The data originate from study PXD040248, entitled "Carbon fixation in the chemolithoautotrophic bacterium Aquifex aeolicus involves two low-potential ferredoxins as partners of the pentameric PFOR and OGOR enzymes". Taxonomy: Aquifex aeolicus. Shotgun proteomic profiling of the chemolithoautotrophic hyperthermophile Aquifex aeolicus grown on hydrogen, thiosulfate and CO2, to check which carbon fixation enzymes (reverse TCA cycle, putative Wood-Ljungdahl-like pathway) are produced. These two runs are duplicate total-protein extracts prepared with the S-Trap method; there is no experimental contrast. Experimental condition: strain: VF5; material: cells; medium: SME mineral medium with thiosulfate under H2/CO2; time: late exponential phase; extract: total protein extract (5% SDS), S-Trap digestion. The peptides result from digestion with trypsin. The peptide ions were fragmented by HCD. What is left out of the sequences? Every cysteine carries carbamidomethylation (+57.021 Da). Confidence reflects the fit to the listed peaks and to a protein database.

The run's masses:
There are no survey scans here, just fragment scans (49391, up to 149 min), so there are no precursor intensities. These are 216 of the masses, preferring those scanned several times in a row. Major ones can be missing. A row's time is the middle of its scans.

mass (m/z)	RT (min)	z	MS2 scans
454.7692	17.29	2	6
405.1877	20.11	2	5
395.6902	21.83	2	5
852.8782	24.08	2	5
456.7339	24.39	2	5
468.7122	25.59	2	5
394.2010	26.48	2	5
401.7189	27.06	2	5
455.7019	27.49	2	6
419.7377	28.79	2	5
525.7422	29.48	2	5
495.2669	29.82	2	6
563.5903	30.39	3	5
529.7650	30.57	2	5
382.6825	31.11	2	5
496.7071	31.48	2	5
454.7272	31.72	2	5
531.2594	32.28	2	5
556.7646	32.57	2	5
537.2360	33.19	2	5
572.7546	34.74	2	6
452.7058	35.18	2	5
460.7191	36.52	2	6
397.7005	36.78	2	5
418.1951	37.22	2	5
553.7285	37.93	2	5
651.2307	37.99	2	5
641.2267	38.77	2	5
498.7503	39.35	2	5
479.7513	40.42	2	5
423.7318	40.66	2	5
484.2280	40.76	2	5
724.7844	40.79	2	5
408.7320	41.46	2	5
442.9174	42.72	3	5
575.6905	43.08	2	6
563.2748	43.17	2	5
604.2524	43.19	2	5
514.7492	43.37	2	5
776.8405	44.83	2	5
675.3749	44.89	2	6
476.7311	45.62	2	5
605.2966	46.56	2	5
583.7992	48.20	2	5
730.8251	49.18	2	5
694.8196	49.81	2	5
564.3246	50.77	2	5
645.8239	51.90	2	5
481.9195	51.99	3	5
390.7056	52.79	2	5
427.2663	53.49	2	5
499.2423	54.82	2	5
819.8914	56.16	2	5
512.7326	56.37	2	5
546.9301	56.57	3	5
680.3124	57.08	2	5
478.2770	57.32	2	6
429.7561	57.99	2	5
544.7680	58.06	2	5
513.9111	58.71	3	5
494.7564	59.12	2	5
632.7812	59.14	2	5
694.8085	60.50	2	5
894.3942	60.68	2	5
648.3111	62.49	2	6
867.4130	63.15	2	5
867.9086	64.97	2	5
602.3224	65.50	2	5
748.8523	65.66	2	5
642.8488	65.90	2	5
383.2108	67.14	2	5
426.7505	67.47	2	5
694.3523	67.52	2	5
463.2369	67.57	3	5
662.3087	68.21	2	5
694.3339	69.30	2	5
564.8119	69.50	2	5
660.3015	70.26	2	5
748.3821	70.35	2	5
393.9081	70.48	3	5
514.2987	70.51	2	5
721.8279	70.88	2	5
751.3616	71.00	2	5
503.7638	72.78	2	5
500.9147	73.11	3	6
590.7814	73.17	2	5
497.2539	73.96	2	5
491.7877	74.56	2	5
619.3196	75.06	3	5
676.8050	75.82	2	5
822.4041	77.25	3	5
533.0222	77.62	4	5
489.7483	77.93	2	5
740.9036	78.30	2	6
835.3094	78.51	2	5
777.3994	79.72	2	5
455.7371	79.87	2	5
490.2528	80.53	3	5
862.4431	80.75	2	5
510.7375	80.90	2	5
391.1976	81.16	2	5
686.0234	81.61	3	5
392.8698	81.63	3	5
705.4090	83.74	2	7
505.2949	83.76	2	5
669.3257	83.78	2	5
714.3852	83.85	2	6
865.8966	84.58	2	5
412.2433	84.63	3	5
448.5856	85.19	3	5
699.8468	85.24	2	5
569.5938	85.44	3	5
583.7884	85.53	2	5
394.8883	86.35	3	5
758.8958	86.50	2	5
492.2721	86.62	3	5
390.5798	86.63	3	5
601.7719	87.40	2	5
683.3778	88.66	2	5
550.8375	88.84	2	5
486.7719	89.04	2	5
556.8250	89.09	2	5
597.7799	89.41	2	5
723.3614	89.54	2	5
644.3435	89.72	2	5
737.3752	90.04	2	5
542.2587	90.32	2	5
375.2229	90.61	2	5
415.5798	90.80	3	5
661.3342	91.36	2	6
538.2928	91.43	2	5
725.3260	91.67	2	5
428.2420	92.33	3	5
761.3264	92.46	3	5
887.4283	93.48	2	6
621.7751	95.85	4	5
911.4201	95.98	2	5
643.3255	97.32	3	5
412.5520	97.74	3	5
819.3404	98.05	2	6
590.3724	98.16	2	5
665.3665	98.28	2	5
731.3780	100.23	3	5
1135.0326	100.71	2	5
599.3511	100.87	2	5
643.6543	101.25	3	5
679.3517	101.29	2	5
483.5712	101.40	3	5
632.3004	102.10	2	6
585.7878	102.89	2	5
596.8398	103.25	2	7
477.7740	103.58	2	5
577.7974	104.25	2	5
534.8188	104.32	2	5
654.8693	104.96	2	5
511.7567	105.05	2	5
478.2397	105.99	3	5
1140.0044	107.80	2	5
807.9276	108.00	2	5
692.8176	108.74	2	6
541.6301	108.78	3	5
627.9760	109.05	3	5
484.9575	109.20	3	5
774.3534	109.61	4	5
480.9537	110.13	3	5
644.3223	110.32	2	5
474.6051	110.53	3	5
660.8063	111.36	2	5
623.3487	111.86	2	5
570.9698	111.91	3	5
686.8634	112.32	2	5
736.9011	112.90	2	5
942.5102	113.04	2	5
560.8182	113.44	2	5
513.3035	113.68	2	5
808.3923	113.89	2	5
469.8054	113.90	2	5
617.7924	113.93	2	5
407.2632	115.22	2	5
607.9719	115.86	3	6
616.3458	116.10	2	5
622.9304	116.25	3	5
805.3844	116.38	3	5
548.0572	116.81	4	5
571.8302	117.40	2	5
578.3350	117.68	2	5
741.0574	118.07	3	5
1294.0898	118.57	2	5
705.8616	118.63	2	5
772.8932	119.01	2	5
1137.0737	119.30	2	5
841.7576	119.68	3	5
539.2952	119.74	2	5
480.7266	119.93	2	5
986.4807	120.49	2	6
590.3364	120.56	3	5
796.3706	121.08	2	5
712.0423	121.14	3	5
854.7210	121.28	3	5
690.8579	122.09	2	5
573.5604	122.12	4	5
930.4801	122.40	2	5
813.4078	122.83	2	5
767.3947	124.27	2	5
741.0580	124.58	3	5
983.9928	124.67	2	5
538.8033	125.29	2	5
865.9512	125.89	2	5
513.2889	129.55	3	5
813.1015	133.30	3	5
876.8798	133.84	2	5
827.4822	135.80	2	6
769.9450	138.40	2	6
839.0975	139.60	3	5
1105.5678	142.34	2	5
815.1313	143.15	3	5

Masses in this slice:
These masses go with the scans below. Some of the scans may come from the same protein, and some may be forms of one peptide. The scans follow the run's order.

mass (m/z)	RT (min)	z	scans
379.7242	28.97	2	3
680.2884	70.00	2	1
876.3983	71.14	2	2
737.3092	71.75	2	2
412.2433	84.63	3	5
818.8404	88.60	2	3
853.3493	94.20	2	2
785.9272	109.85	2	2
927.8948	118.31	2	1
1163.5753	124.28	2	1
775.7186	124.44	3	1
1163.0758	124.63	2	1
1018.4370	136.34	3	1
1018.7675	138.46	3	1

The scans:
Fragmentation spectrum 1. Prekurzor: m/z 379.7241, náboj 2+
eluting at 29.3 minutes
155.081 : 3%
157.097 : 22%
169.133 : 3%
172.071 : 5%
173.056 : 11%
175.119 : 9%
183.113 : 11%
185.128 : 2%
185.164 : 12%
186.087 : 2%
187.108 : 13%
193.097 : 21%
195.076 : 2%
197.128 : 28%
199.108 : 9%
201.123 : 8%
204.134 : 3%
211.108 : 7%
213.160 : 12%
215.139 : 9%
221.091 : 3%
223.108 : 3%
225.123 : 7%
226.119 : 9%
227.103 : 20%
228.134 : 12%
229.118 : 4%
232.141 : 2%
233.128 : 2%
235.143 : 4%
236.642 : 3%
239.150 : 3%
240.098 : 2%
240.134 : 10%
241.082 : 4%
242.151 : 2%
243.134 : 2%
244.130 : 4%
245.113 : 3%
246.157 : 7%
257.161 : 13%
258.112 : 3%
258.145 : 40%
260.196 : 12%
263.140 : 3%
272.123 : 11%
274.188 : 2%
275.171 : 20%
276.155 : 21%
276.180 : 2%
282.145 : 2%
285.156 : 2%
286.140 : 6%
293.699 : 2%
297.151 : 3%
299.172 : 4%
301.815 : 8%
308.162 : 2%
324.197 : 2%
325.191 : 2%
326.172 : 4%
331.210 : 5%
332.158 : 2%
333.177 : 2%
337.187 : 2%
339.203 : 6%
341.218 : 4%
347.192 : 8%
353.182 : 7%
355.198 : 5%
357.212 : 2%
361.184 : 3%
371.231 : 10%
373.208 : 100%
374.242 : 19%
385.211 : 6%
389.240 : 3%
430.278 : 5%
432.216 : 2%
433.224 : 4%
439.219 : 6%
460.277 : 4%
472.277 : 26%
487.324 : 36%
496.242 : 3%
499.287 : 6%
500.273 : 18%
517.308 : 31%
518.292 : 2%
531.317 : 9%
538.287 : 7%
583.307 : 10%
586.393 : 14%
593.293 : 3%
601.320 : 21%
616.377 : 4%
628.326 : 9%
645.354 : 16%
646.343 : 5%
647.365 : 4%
Annotated peaks: no assignments
Peptide candidates: unassigned

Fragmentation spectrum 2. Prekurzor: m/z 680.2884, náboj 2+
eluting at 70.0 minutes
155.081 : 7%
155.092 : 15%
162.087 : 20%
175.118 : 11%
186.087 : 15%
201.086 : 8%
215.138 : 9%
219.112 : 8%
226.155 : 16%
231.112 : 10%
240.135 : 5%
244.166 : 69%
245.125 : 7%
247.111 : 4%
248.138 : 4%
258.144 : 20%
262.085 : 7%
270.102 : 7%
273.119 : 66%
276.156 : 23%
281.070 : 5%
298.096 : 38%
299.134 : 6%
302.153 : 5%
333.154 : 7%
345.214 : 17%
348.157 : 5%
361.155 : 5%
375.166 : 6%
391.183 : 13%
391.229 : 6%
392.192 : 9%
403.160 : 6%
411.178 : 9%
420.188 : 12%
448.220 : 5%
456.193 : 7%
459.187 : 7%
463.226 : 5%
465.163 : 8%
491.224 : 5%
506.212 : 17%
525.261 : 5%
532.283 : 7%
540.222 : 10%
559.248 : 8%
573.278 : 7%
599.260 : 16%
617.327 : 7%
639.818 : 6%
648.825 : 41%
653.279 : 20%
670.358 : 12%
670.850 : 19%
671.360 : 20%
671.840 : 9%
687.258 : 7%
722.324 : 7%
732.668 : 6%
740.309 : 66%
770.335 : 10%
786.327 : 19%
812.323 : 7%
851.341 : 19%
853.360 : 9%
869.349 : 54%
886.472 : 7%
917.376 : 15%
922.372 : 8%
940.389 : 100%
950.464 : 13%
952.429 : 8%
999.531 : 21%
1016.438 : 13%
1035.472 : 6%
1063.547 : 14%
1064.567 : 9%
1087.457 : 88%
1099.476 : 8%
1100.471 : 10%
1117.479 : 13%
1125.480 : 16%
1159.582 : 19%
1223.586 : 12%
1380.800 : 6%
Annotated peaks: 276.156 [y2+ +EK]; 391.183 [y3+ +D]; 506.212 [y4+ +D]; 653.279 [y5+ +F]; 740.309 [y6+ +S]; 869.349 [y7+ +E]; 940.389 [y8+ +A]; 1087.457 [y9+ +F]; 273.119 [b3+ +SGQ]; 420.188 [b4+ +F]; 491.224 [b5+ +A]; 258.144 [y2-H2O+]; 851.341 [y7-H2O+]; 922.372 [y8-H2O+]; 599.260 [y10-H2O++]; 403.160 [b4-NH3+]; 245.125 [a3+]; 392.192 [a4+]; 186.087 [int GQ]; 201.086 [int AE]; 219.112 [int FA]; 333.154 [int GQF]; 348.157 [int FAE]; 465.163 [int SFDD]
Peptide candidates:
  SGQFAESFDDEK: 99%
From: Hydrogenase small subunit (mbhS2, O67095)

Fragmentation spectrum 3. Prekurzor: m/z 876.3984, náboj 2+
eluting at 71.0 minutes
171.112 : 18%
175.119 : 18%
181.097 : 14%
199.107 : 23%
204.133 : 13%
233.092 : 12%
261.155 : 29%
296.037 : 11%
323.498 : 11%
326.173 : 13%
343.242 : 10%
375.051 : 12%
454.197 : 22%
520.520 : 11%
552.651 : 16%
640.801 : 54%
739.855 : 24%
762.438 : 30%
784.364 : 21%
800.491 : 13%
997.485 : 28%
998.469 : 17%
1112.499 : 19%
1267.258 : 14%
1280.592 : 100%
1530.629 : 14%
Annotated peaks: 204.133 [y2+ +GK]; 261.155 [y3+ +G]; 784.364 [y7+]; 997.485 [y10+ +GGV]; 1112.499 [y11+ +D]; 1280.592 [y13+ +PA]; 640.801 [y13++]; 739.855 [y15++ +PT]; 454.197 [b5-H2O+]; 1530.629 [b16-H2O+]; 171.112 [int PT-CO]; 181.097 [int PT-H2O]; 199.107 [int PT]
Peptide candidates:
  EGSPTPADGGVYCTVGGK: 90%
From: Hydrogenase small subunit (mbhS2, O67095)

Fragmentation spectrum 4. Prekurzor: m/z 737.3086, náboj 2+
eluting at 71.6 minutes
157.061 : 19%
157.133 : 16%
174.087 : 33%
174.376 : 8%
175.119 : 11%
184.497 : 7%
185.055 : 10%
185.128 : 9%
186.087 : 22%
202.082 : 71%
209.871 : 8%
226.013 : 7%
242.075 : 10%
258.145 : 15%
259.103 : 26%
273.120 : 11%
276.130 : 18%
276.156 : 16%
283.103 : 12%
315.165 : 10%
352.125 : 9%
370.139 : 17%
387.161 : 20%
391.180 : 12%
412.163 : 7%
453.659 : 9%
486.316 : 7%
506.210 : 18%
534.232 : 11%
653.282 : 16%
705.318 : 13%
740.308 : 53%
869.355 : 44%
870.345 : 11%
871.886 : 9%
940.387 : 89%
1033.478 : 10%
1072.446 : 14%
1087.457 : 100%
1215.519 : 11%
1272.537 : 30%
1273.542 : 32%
Against scan 2, the neutral mass is about 114.04 Da heavier. Recurring here: that scan's y2+, y3+, y4+, y5+, y6+, y7+, y8+ and y9+. Moved by the same mass: that scan's b3+ to 387.161 (b4+ here), b4+ to 534.232 (b5+ here).
Annotated peaks: 276.156 [y2+ +EK]; 391.180 [y3+ +D]; 506.210 [y4+ +D]; 653.282 [y5+ +F]; 740.308 [y6+ +S]; 869.355 [y7+ +E]; 940.387 [y8+ +A]; 1087.457 [y9+ +F]; 1215.519 [y10+ +Q]; 1272.537 [y11+ +G]; 202.082 [b2+ +NS]; 259.103 [b3+ +G]; 387.161 [b4+ +Q]; 534.232 [b5+ +F]; 258.145 [y2-H2O+]; 185.055 [b2-NH3+]; 242.075 [b3-NH3+]; 370.139 [b4-NH3+]; 174.087 [a2+]; 186.087 [int GQ]; 273.120 [int SGQ]; 1273.542 [y11+ isotope]
Peptide candidates:
  NSGQFAESFDDEK: 99%
From: Hydrogenase small subunit (mbhS2, O67095)

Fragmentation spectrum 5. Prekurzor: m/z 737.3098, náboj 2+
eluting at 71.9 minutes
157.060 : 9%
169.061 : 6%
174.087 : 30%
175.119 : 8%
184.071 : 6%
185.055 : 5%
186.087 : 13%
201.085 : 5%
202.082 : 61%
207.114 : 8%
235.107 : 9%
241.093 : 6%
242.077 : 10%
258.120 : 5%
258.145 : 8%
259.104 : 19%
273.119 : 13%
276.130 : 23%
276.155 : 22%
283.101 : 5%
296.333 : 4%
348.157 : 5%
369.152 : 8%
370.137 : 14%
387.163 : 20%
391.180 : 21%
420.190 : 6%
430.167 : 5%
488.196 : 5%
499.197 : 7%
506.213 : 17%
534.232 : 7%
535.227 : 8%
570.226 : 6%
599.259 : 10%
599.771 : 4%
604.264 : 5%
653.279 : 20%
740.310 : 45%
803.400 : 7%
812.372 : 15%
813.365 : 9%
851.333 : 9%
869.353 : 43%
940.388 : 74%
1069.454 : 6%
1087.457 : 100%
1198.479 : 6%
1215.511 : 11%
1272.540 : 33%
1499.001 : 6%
The same precursor as scan 4 and at about the same time. The peaks in common include that scan's y4+, y5+, y6+, y7+, y8+, y9+, y10+ and y11+.
Annotated peaks: 276.155 [y2+ +EK]; 391.180 [y3+ +D]; 506.213 [y4+ +D]; 653.279 [y5+ +F]; 740.310 [y6+ +S]; 869.353 [y7+ +E]; 940.388 [y8+ +A]; 1087.457 [y9+ +F]; 1215.511 [y10+ +Q]; 1272.540 [y11+ +G]; 202.082 [b2+ +NS]; 259.104 [b3+ +G]; 387.163 [b4+ +Q]; 534.232 [b5+ +F]; 258.145 [y2-H2O+]; 488.196 [y4-H2O+]; 851.333 [y7-H2O+]; 1069.454 [y9-H2O+]; 535.227 [y9-H2O++]; 599.259 [y10-H2O++]; 184.071 [b2-H2O+]; 185.055 [b2-NH3+]; 241.093 [b3-H2O+]; 242.077 [b3-NH3+]; 369.152 [b4-H2O+]; 370.137 [b4-NH3+]; 174.087 [a2+]; 186.087 [int GQ]; 201.085 [int AE]; 207.114 [int SF-CO]; 235.107 [int SF]; 273.119 [int SGQ]; 348.157 [int FAE]; 420.190 [int SGQF]
Peptide candidates:
  NSGQFAESFDDEK: 99%
From: Hydrogenase small subunit (mbhS2, O67095)

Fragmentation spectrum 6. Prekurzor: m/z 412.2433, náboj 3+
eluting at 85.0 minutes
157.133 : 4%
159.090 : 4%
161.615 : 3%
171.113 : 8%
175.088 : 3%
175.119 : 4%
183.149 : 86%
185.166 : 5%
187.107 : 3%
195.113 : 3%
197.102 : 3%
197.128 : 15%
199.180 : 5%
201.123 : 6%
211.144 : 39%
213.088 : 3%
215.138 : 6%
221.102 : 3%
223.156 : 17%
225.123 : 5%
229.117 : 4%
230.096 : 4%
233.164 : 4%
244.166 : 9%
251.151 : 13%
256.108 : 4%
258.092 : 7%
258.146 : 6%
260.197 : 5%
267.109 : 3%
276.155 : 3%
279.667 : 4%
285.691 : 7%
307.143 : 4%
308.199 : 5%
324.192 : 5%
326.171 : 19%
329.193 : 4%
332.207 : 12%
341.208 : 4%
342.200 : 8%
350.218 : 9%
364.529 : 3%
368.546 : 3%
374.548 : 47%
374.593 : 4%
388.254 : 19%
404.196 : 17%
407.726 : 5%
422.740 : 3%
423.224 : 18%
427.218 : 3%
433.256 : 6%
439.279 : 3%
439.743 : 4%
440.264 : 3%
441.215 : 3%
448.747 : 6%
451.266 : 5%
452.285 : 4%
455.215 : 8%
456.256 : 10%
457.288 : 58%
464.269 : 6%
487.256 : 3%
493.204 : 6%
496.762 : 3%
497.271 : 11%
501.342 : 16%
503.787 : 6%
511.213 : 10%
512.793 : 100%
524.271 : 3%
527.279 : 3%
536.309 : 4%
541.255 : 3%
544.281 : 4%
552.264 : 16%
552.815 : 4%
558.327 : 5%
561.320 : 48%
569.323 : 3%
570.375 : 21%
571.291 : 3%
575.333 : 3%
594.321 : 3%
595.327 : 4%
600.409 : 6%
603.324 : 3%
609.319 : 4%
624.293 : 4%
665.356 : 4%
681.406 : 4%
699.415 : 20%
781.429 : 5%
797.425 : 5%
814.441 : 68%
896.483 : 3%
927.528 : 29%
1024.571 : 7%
Annotated peaks: 244.166 [y2+ +PK]; 457.288 [y4+ +GR]; 570.375 [y5+ +L]; 285.691 [y5++]; 699.415 [y6+ +E]; 350.218 [y6++]; 814.441 [y7+ +D]; 407.726 [y7++]; 927.528 [y8+ +L]; 464.269 [y8++]; 1024.571 [y9+ +P]; 512.793 [y9++]; 342.200 [y9+++]; 561.320 [y10++ +P]; 374.548 [y10+++]; 211.144 [b2+ +LP]; 308.199 [b3+ +P]; 536.309 [b5+ +LD]; 665.356 [b6+ +E]; 439.279 [y4-H2O+]; 440.264 [y4-NH3+]; 681.406 [y6-H2O+]; 341.208 [y6-H2O++]; 797.425 [y7-NH3+]; 503.787 [y9-H2O++]; 552.815 [y10-NH3++]; 183.149 [a2+]; 171.113 [int LG]; 195.113 [int PP]; 201.123 [int LD-CO]; 229.117 [int LD]; 326.171 [int PLD]; 423.224 [int PPLD]; 455.215 [int PLDE]; 456.256 [int ELGR]; 552.264 [int PPLDE]
Peptide candidates:
  LPPLDELGRPK: 99%
From: Hydrogenase small subunit (mbhS2, O67095)

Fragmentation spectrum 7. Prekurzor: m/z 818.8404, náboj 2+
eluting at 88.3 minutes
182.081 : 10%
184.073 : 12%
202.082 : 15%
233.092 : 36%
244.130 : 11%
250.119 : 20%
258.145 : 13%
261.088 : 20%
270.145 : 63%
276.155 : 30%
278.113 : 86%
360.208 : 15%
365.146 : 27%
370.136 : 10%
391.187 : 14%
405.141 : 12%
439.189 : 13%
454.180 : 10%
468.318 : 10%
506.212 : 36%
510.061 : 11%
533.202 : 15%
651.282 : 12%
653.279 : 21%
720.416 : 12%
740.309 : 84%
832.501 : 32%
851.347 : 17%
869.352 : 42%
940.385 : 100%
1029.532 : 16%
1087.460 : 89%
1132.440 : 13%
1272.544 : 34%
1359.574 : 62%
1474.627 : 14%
Relative to scan 5, this peptide measures about 163.06 Da heavier. Recurring here: scan 5's y3+, y4+, y5+, y6+, y7+, y8+, y9+ and y11+. Moved by the same mass: scan 5's b2+ to 365.146 (b3+ here).
Annotated peaks: 276.155 [y2+ +EK]; 391.187 [y3+ +D]; 506.212 [y4+ +D]; 653.279 [y5+ +F]; 740.309 [y6+ +S]; 869.352 [y7+ +E]; 940.385 [y8+ +A]; 1087.460 [y9+ +F]; 1272.544 [y11+ +GQ]; 1359.574 [y12+ +S]; 278.113 [b2+ +YN]; 365.146 [b3+ +S]; 258.145 [y2-H2O+]; 851.347 [y7-H2O+]; 261.088 [b2-NH3+]; 405.141 [b4-NH3+]; 533.202 [b5-NH3+]; 250.119 [a2+]; 184.073 [int NS-H2O]; 202.082 [int NS]
Peptide candidates:
  YNSGQFAESFDDEK: 99%
From: Hydrogenase small subunit (mbhS2, O67095)

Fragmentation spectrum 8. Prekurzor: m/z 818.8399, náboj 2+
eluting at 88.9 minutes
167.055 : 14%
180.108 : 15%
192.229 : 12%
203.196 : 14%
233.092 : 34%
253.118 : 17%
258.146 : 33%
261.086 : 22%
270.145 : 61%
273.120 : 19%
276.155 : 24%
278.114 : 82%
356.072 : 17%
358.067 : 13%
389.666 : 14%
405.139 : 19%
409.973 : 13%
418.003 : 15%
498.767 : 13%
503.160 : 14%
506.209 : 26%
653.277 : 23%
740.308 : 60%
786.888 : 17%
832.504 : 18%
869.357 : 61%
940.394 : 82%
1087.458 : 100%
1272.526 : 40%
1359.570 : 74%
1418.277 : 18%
Same precursor as scan 7. The peaks in common include scan 7's y4+, y5+, y6+, y7+, y8+, y9+, y11+ and y12+.
Annotated peaks: 276.155 [y2+ +EK]; 506.209 [y4+ +DD]; 653.277 [y5+ +F]; 740.308 [y6+ +S]; 869.357 [y7+ +E]; 940.394 [y8+ +A]; 1087.458 [y9+ +F]; 1272.526 [y11+ +GQ]; 1359.570 [y12+ +S]; 278.114 [b2+ +YN]; 258.146 [y2-H2O+]; 261.086 [b2-NH3+]; 405.139 [b4-NH3+]; 273.120 [int SGQ]
Peptide candidates:
  YNSGQFAESFDDEK: 99%
From: Hydrogenase small subunit (mbhS2, O67095)

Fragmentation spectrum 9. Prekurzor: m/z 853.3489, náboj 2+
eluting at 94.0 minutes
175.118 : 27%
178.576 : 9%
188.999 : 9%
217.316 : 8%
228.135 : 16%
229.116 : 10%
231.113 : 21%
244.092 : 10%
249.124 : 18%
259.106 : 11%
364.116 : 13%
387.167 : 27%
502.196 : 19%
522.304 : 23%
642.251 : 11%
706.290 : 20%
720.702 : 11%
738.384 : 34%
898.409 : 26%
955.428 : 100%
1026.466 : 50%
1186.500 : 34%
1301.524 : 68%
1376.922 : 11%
Annotated peaks: 175.118 [y1+ +R]; 522.304 [y4+ +SFI]; 738.384 [y6+ +SE]; 898.409 [y7+ +C]; 955.428 [y8+ +G]; 1026.466 [y9+ +A]; 1186.500 [y10+ +C]; 1301.524 [y11+ +D]; 706.290 [y12-H2O++]; 259.106 [b2-H2O+]; 387.167 [b3-H2O+]; 502.196 [b4-H2O+]; 249.124 [a2+]; 244.092 [int QD]
Peptide candidates:
  EFQDCAGCSESFIR: 99%
From: Hydrogenase small subunit (mbhS2, O67095)

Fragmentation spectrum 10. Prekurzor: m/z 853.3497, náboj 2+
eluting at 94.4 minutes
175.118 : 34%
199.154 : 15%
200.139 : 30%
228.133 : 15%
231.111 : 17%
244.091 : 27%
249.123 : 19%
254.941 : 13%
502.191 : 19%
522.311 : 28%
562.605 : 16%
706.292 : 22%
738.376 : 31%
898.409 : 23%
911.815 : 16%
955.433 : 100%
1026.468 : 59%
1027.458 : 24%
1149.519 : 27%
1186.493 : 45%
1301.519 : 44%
The same precursor as scan 9 and at about the same time. The peaks in common include scan 9's y1+, y4+, y6+, y7+, y8+, y9+, y10+ and y11+.
Annotated peaks: 175.118 [y1+ +R]; 522.311 [y4+ +SFI]; 738.376 [y6+ +SE]; 898.409 [y7+ +C]; 955.433 [y8+ +G]; 1026.468 [y9+ +A]; 1186.493 [y10+ +C]; 1301.519 [y11+ +D]; 706.292 [y12-H2O++]; 502.191 [b4-H2O+]; 249.123 [a2+]; 244.091 [int QD]
Peptide candidates:
  EFQDCAGCSESFIR: 99%
From: Hydrogenase small subunit (mbhS2, O67095)

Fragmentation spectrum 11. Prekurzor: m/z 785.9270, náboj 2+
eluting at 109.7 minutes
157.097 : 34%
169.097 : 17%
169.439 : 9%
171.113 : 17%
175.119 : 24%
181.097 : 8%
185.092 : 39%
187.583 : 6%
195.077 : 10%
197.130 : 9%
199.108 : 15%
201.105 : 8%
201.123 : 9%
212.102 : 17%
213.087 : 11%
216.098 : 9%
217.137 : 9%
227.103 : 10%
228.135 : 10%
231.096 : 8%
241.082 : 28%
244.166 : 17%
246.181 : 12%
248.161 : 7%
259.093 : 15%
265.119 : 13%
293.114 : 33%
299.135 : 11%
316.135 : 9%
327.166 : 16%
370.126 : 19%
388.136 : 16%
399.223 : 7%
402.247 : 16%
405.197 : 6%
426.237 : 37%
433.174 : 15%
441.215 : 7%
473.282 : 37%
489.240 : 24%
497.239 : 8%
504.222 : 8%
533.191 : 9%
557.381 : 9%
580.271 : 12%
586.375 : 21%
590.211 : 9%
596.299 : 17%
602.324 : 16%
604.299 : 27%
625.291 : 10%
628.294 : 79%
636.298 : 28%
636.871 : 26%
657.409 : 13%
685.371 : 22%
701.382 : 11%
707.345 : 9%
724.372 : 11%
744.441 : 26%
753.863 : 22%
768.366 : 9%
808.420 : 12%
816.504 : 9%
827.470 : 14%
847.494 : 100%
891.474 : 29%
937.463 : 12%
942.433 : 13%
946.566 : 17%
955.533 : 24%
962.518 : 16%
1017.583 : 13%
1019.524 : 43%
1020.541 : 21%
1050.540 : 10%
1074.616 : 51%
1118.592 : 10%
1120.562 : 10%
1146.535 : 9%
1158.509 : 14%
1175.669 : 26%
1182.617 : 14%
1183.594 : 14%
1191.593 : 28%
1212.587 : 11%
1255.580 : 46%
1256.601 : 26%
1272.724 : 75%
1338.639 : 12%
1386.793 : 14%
Annotated peaks: 246.181 [y2+ +VK]; 847.494 [y7+]; 946.566 [y8+ +V]; 1017.583 [y9+ +A]; 1074.616 [y10+ +G]; 1175.669 [y11+ +T]; 1272.724 [y12+ +P]; 636.871 [y12++]; 185.092 [b2+ +SP]; 299.135 [b3+ +N]; 497.239 [b5+ +PT]; 625.291 [b7+ +GA]; 724.372 [b8+ +V]; 1212.587 [b12+]; 685.371 [y13-NH3++]; 707.345 [b8-NH3+]; 157.097 [a2+]; 228.135 [int GAV]; 327.166 [int PTGA]; 426.237 [int PTGAV]
Peptide candidates:
  SPNPTGAVPVYEIVK: 99%
From: Hydrogenase small subunit (mbhS2, O67095)

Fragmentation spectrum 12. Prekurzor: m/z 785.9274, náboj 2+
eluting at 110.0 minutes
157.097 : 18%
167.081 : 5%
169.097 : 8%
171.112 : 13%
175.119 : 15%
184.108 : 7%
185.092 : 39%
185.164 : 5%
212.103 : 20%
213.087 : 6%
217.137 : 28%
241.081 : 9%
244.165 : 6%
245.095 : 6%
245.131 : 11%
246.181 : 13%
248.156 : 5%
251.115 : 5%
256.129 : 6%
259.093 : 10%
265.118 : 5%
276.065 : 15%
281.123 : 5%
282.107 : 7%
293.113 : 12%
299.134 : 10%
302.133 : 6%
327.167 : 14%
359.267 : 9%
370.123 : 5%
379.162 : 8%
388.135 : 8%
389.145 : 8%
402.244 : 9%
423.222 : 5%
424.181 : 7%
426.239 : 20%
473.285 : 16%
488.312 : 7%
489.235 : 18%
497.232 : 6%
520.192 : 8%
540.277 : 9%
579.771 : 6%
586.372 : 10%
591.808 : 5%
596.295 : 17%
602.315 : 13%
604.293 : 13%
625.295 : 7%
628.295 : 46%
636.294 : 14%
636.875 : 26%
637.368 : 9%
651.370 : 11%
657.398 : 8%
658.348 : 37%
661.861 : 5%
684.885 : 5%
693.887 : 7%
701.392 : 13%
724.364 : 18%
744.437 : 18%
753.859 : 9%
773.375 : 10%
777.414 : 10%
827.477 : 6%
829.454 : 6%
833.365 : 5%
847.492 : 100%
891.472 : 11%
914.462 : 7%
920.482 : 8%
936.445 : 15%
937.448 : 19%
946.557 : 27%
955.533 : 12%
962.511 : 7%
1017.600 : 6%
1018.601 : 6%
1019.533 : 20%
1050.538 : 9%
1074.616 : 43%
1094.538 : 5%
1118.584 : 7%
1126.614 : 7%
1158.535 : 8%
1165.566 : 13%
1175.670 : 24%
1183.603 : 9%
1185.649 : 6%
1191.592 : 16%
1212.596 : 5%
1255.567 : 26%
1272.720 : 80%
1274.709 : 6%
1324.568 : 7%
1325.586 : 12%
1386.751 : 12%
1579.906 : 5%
The same precursor as scan 11 and at about the same time. The peaks in common include that scan's b12+, y2+, y7+, y8+, y9+, y10+, y11+ and y12+.
Annotated peaks: 246.181 [y2+ +VK]; 359.267 [y3+ +I]; 488.312 [y4+ +E]; 651.370 [y5+ +Y]; 847.492 [y7+ +PV]; 946.557 [y8+ +V]; 1017.600 [y9+ +A]; 1074.616 [y10+ +G]; 1175.670 [y11+ +T]; 1272.720 [y12+ +P]; 1386.751 [y13+ +N]; 693.887 [y13++]; 185.092 [b2+ +SP]; 299.134 [b3+ +N]; 497.232 [b5+ +PT]; 625.295 [b7+ +GA]; 724.364 [b8+ +V]; 920.482 [b10+ +PV]; 1212.596 [b12+ +YE]; 684.885 [y13-H2O++]; 167.081 [b2-H2O+]; 281.123 [b3-H2O+]; 282.107 [b3-NH3+]; 379.162 [b4-NH3+]; 157.097 [a2+]; 777.414 [precursor-NH3++]; 256.129 [int PTG]; 327.167 [int PTGA]; 489.235 [int PVYE]; 602.315 [int PVYEI]; 1018.601 [y9+ isotope]
Peptide candidates:
  SPNPTGAVPVYEIVK: 99%
From: Hydrogenase small subunit (mbhS2, O67095)

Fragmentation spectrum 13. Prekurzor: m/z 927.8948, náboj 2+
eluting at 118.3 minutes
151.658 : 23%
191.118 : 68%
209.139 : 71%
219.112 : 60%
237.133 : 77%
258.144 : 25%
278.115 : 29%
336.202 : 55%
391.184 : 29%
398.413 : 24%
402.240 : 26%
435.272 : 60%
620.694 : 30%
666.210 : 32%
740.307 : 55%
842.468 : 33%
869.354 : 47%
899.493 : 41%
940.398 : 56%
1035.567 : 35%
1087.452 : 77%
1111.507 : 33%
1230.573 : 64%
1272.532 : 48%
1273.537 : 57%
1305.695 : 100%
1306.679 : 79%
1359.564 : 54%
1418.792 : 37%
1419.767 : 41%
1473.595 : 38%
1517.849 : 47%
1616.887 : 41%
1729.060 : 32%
Relative to scan 7, this peptide measures about 218.11 Da heavier. Shared peaks include scan 7's y3+, y6+, y7+, y9+, y11+ and y12+.
Annotated peaks: 391.184 [y3+ +DEK]; 740.307 [y6+ +SFD]; 869.354 [y7+ +E]; 1087.452 [y9+ +FA]; 1272.532 [y11+ +GQ]; 1359.564 [y12+ +S]; 1473.595 [y13+ +N]; 219.112 [b2+ +AF]; 258.144 [y2-H2O+]; 191.118 [a2+]; 1273.537 [y11+ isotope]
Peptide candidates:
  AFYNSGQFAESFDDEK: 99%
From: Hydrogenase small subunit (mbhS2, O67095)

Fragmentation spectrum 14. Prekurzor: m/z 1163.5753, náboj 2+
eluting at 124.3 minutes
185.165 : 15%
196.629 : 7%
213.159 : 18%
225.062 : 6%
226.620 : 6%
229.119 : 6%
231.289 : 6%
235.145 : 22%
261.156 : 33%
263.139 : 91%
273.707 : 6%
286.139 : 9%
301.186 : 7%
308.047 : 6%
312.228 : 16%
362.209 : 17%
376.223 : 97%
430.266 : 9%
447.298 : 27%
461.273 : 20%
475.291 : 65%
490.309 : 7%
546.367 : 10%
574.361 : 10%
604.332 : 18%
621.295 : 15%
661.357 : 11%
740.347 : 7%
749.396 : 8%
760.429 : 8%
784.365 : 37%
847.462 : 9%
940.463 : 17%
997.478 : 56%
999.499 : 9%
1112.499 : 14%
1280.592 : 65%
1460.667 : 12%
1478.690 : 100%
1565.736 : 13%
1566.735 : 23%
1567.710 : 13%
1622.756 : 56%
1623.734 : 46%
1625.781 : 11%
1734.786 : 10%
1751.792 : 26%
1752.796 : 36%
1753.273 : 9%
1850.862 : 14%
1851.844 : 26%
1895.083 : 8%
Annotated peaks: 261.156 [y3+ +GGK]; 461.273 [y5+ +TV]; 621.295 [y6+ +C]; 784.365 [y7+ +Y]; 940.463 [y9+ +GV]; 997.478 [y10+ +G]; 1112.499 [y11+ +D]; 1280.592 [y13+ +PA]; 1478.690 [y15+ +PT]; 1565.736 [y16+ +S]; 1622.756 [y17+ +G]; 1751.792 [y18+ +E]; 1850.862 [y19+ +V]; 263.139 [b2+ +YV]; 376.223 [b3+ +L]; 475.291 [b4+ +V]; 574.361 [b5+ +V]; 760.429 [b7+ +EG]; 847.462 [b8+ +S]; 1460.667 [y15-H2O+]; 1734.786 [y18-NH3+]; 235.145 [a2+]; 447.298 [a4+]; 546.367 [a5+]; 185.165 [int VL-CO]; 213.159 [int VL]; 229.119 [int VE]; 286.139 [int VEG]; 312.228 [int VLV]; 1566.735 [y16+ isotope]; 1752.796 [y18+ isotope]
Peptide candidates:
  YVLVVEGSPTPADGGVYCTVGGK as its M+1 isotope: 99%
From: Hydrogenase small subunit (mbhS2, O67095)

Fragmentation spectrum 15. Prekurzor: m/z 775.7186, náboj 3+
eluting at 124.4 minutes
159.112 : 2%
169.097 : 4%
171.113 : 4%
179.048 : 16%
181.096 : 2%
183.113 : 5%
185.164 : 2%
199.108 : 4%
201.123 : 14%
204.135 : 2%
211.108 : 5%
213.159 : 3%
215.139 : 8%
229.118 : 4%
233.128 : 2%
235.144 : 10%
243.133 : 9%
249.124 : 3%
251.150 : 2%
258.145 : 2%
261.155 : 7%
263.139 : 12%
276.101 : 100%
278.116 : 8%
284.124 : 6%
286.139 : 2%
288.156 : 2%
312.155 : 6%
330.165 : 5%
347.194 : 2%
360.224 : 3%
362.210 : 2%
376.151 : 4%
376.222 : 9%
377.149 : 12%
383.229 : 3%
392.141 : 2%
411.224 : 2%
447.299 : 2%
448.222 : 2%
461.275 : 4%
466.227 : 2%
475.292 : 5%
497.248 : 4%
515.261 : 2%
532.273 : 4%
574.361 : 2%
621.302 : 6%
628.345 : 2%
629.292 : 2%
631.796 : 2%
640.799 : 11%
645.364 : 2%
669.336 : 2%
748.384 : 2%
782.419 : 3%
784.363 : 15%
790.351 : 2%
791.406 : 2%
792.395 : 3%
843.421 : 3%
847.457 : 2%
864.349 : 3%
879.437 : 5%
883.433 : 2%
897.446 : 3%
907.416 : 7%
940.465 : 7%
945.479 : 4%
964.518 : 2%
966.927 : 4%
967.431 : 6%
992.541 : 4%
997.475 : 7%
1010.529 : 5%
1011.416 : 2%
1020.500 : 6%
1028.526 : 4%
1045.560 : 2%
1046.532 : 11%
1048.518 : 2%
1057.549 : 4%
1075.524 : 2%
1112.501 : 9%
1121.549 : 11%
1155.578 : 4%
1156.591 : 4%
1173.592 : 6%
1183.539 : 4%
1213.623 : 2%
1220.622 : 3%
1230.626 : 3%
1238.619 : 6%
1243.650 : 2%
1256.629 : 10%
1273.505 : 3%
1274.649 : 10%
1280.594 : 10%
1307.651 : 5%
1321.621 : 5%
Compared with scan 3, this peptide measures about 573.35 Da heavier. Recurring here: scan 3's y2+, y3+, y7+, y10+, y11+, y13+ and y13++.
Annotated peaks: 204.135 [y2+ +GK]; 261.155 [y3+ +G]; 360.224 [y4+ +V]; 461.275 [y5+ +T]; 621.302 [y6+ +C]; 784.363 [y7+ +Y]; 883.433 [y8+ +V]; 940.465 [y9+ +G]; 997.475 [y10+ +G]; 1112.501 [y11+ +D]; 1183.539 [y12+ +A]; 1280.594 [y13+ +P]; 640.799 [y13++]; 263.139 [b2+ +YV]; 376.222 [b3+ +L]; 475.292 [b4+ +V]; 574.361 [b5+ +V]; 847.457 [b8+ +EGS]; 1045.560 [b10+ +PT]; 631.796 [y13-H2O++]; 235.144 [a2+]; 447.299 [a4+]; 258.145 [int TVG]; 284.124 [int PAD]; 286.139 [int VEG]
Peptide candidates:
  YVLVVEGSPTPADGGVYCTVGGK: 99%
From: Hydrogenase small subunit (mbhS2, O67095)

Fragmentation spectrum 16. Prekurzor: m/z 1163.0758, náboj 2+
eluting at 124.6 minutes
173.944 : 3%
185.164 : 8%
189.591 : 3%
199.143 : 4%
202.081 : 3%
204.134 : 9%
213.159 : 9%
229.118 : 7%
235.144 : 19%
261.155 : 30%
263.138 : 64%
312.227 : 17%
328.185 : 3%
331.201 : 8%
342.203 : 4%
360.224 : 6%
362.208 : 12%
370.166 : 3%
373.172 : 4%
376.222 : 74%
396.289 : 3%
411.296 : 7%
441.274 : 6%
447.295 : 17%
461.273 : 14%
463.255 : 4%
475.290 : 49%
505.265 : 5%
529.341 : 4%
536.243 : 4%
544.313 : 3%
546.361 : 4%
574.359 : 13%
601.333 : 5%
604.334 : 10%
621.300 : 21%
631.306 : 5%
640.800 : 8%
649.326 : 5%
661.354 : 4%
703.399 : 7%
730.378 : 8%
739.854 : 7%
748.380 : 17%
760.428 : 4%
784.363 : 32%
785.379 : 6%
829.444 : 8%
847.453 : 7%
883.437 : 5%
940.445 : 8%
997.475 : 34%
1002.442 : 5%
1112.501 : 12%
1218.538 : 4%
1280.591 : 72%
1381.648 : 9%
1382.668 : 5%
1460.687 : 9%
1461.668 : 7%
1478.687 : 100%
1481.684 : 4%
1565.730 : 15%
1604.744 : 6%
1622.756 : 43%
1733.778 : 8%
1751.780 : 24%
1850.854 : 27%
The same neutral mass as scan 15, in a different charge state and at about the same time. Recurring here: that scan's y6+, y7+, y8+, y9+, y10+, y11+, y13+ and y13++.
Annotated peaks: 204.134 [y2+ +GK]; 261.155 [y3+ +G]; 360.224 [y4+ +V]; 461.273 [y5+ +T]; 621.300 [y6+ +C]; 784.363 [y7+ +Y]; 883.437 [y8+ +V]; 940.445 [y9+ +G]; 997.475 [y10+ +G]; 1112.501 [y11+ +D]; 1280.591 [y13+ +PA]; 640.800 [y13++]; 1381.648 [y14+ +T]; 1478.687 [y15+ +P]; 739.854 [y15++]; 1565.730 [y16+ +S]; 1622.756 [y17+ +G]; 1751.780 [y18+ +E]; 1850.854 [y19+ +V]; 263.138 [b2+ +YV]; 376.222 [b3+ +L]; 475.290 [b4+ +V]; 574.359 [b5+ +V]; 703.399 [b6+ +E]; 760.428 [b7+ +G]; 847.453 [b8+ +S]; 1460.687 [y15-H2O+]; 1461.668 [y15-NH3+]; 1604.744 [y17-H2O+]; 1733.778 [y18-H2O+]; 829.444 [b8-H2O+]; 235.144 [a2+]; 447.295 [a4+]; 546.361 [a5+]; 185.164 [int VL-CO]; 199.143 [int VV]; 213.159 [int VL]; 229.118 [int VE]; 312.227 [int VLV]; 328.185 [int VVE]; 373.172 [int VEGS]; 411.296 [int VLVV]
Peptide candidates:
  YVLVVEGSPTPADGGVYCTVGGK: 99%
From: Hydrogenase small subunit (mbhS2, O67095)

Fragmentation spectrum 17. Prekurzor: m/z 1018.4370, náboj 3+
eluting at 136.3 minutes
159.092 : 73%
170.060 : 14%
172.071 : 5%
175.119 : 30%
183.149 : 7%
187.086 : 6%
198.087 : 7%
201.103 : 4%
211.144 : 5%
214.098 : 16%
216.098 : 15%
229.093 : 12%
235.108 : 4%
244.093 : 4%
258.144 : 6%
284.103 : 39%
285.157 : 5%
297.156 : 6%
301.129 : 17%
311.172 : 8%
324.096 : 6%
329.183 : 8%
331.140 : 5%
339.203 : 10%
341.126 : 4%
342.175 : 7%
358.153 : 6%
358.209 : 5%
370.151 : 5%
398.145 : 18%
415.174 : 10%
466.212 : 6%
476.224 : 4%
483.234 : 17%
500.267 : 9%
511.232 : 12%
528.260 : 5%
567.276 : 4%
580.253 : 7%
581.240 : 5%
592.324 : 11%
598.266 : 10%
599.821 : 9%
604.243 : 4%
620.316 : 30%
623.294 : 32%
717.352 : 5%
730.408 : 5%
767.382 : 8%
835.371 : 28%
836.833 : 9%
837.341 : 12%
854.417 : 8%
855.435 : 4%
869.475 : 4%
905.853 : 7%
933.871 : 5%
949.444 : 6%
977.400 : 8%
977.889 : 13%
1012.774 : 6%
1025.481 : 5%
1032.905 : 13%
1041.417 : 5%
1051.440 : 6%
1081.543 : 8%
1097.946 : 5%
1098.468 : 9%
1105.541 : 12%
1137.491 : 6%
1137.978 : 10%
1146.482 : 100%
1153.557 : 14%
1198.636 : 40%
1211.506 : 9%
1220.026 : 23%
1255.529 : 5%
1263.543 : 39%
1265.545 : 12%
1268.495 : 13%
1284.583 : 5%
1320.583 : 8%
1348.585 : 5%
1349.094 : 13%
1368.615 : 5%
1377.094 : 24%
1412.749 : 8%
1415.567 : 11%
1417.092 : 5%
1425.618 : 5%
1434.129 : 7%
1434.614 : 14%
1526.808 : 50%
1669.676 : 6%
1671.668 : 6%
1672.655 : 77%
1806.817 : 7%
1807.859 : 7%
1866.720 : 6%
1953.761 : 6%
Annotated peaks: 175.119 [y1+ +R]; 476.224 [y3+ +WD]; 623.294 [y4+ +F]; 835.371 [y6+ +PD]; 1051.440 [y8+ +SE]; 1268.495 [y10+ +GC]; 1415.567 [y11+ +F]; 1672.655 [y13+ +PC]; 836.833 [y13++]; 1866.720 [y15+ +GH]; 933.871 [y15++]; 1953.761 [y16+ +S]; 977.400 [y16++]; 1041.417 [y17++ +Q]; 1097.946 [y18++ +I]; 1146.482 [y19++ +P]; 1220.026 [y20++ +F]; 1263.543 [y21++ +S]; 1348.585 [y23++ +GL]; 1377.094 [y24++ +G]; 1434.129 [y25++ +N]; 301.129 [b2+ +WN]; 358.153 [b3+ +G]; 415.174 [b4+ +G]; 528.260 [b5+ +L]; 1032.905 [y17-NH3++]; 1137.491 [y19-H2O++]; 1137.978 [y19-NH3++]; 1211.506 [y20-NH3++]; 1425.618 [y25-NH3++]; 284.103 [b2-NH3+]; 341.126 [b3-NH3+]; 398.145 [b4-NH3+]; 511.232 [b5-NH3+]; 598.266 [b6-NH3+]; 1012.774 [precursor-NH3+++]; 172.071 [int NG]; 183.149 [int PI-CO]; 198.087 [int QS-H2O]; 211.144 [int PI]; 216.098 [int QS]; 229.093 [int NGG]; 235.108 [int SF]; 258.144 [int GLS]; 311.172 [int IQS-H2O]; 329.183 [int IQS]; 339.203 [int PIQ]; 342.175 [int NGGL]; 620.316 [int PIQSGH]; 159.092 [immonium W]; 837.341 [y13++ isotope]; 1349.094 [y23++ isotope]
Peptide candidates:
  WNGGLSFPIQSGHPCFGCSEPDFWDR: 99%
From: Hydrogenase small subunit (mbhS2, O67095)

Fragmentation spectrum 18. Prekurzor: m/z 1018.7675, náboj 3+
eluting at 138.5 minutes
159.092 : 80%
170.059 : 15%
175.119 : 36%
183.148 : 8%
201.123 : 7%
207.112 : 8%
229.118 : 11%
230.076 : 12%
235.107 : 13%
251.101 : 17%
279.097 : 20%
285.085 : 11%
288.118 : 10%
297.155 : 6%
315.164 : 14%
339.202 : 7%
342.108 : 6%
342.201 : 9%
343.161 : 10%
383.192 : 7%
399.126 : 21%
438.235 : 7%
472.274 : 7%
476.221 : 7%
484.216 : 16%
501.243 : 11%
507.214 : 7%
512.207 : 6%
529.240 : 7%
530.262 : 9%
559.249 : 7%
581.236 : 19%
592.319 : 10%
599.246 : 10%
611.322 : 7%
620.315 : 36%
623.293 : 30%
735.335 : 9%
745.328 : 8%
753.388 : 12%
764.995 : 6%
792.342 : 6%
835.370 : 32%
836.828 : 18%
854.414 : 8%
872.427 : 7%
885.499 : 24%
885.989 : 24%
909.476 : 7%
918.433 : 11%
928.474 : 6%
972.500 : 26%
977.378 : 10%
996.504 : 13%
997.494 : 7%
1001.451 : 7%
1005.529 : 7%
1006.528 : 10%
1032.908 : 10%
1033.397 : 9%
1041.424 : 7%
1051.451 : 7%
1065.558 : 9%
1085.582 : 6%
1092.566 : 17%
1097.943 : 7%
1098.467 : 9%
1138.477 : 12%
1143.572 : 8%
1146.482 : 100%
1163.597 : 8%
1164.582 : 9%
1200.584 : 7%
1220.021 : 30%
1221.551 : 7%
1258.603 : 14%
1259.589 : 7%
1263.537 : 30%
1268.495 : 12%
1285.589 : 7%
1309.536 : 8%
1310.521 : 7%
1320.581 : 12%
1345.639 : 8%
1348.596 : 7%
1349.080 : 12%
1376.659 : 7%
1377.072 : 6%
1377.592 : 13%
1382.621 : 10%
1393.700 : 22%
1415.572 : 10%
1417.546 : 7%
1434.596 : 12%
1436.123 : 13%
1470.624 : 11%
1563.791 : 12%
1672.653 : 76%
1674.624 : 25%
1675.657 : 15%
Relative to scan 17, the neutral mass is about 0.99 Da heavier. The peaks in common include that scan's y13++, y17++, y18++, y19++, y20++, y21++, y23++ and y24++. Moved by the same mass, divided by the ion's charge: that scan's b5+ to 529.240, y25++ to 1434.596.
Annotated peaks: 175.119 [y1+ +R]; 476.221 [y3+ +WD]; 623.293 [y4+ +F]; 835.370 [y6+ +PD]; 1051.451 [y8+ +SE]; 1268.495 [y10+ +GC]; 1415.572 [y11+ +F]; 1672.653 [y13+ +PC]; 836.828 [y13++]; 977.378 [y16++ +SGH]; 1041.424 [y17++ +Q]; 1097.943 [y18++ +I]; 1146.482 [y19++ +P]; 1220.021 [y20++ +F]; 1263.537 [y21++ +S]; 1348.596 [y23++ +GL]; 1377.072 [y24++ +G]; 1434.596 [y25++ +N(+0.98)]; 529.240 [b5+]; 1382.621 [b13+]; 1032.908 [y17-NH3++]; 285.085 [b2-NH3+]; 342.108 [b3-NH3+]; 399.126 [b4-NH3+]; 512.207 [b5-NH3+]; 599.246 [b6-NH3+]; 745.328 [b7-H2O+]; 501.243 [a5+]; 201.123 [int LS]; 207.112 [int SF-CO]; 230.076 [int N(+0.98)GG]; 235.107 [int SF]; 315.164 [int GGLS]; 339.202 [int PIQ]; 343.161 [int N(+0.98)GGL]; 620.315 [int PIQSGH]; 159.092 [immonium W]
Peptide candidates:
  WN(+0.98)GGLSFPIQSGHPCFGCSEPDFWDR: 95%
From: Hydrogenase small subunit (mbhS2, O67095)

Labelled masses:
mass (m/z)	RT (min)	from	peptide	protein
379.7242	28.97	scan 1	unlabelled	-
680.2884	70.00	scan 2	SGQFAESFDDEK	mbhS2
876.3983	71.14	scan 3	EGSPTPADGGVYCTVGGK	mbhS2
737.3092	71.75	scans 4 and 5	NSGQFAESFDDEK	mbhS2
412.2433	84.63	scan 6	LPPLDELGRPK	mbhS2
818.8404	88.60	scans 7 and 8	YNSGQFAESFDDEK	mbhS2
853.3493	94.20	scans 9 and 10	EFQDCAGCSESFIR	mbhS2
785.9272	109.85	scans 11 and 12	SPNPTGAVPVYEIVK	mbhS2
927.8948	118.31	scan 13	AFYNSGQFAESFDDEK	mbhS2
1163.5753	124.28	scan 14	YVLVVEGSPTPADGGVYCTVGGK as its M+1 isotope	mbhS2
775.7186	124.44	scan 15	YVLVVEGSPTPADGGVYCTVGGK	mbhS2
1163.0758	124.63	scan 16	YVLVVEGSPTPADGGVYCTVGGK	mbhS2
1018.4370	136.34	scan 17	WNGGLSFPIQSGHPCFGCSEPDFWDR	mbhS2
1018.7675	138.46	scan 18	WN(+0.98)GGLSFPIQSGHPCFGCSEPDFWDR	mbhS2

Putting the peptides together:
- Scans 2, 3, 4, 5, 6, 7, 8, 9, 10, 11, 12, 13, 14, 15, 16, 17 and 18: 10 peptides of Hydrogenase small subunit (mbhS2, O67095). These scans cover residues 55-68, 113-135, 167-181, 211-221, 236-251 and 277-302 of its 349 residues.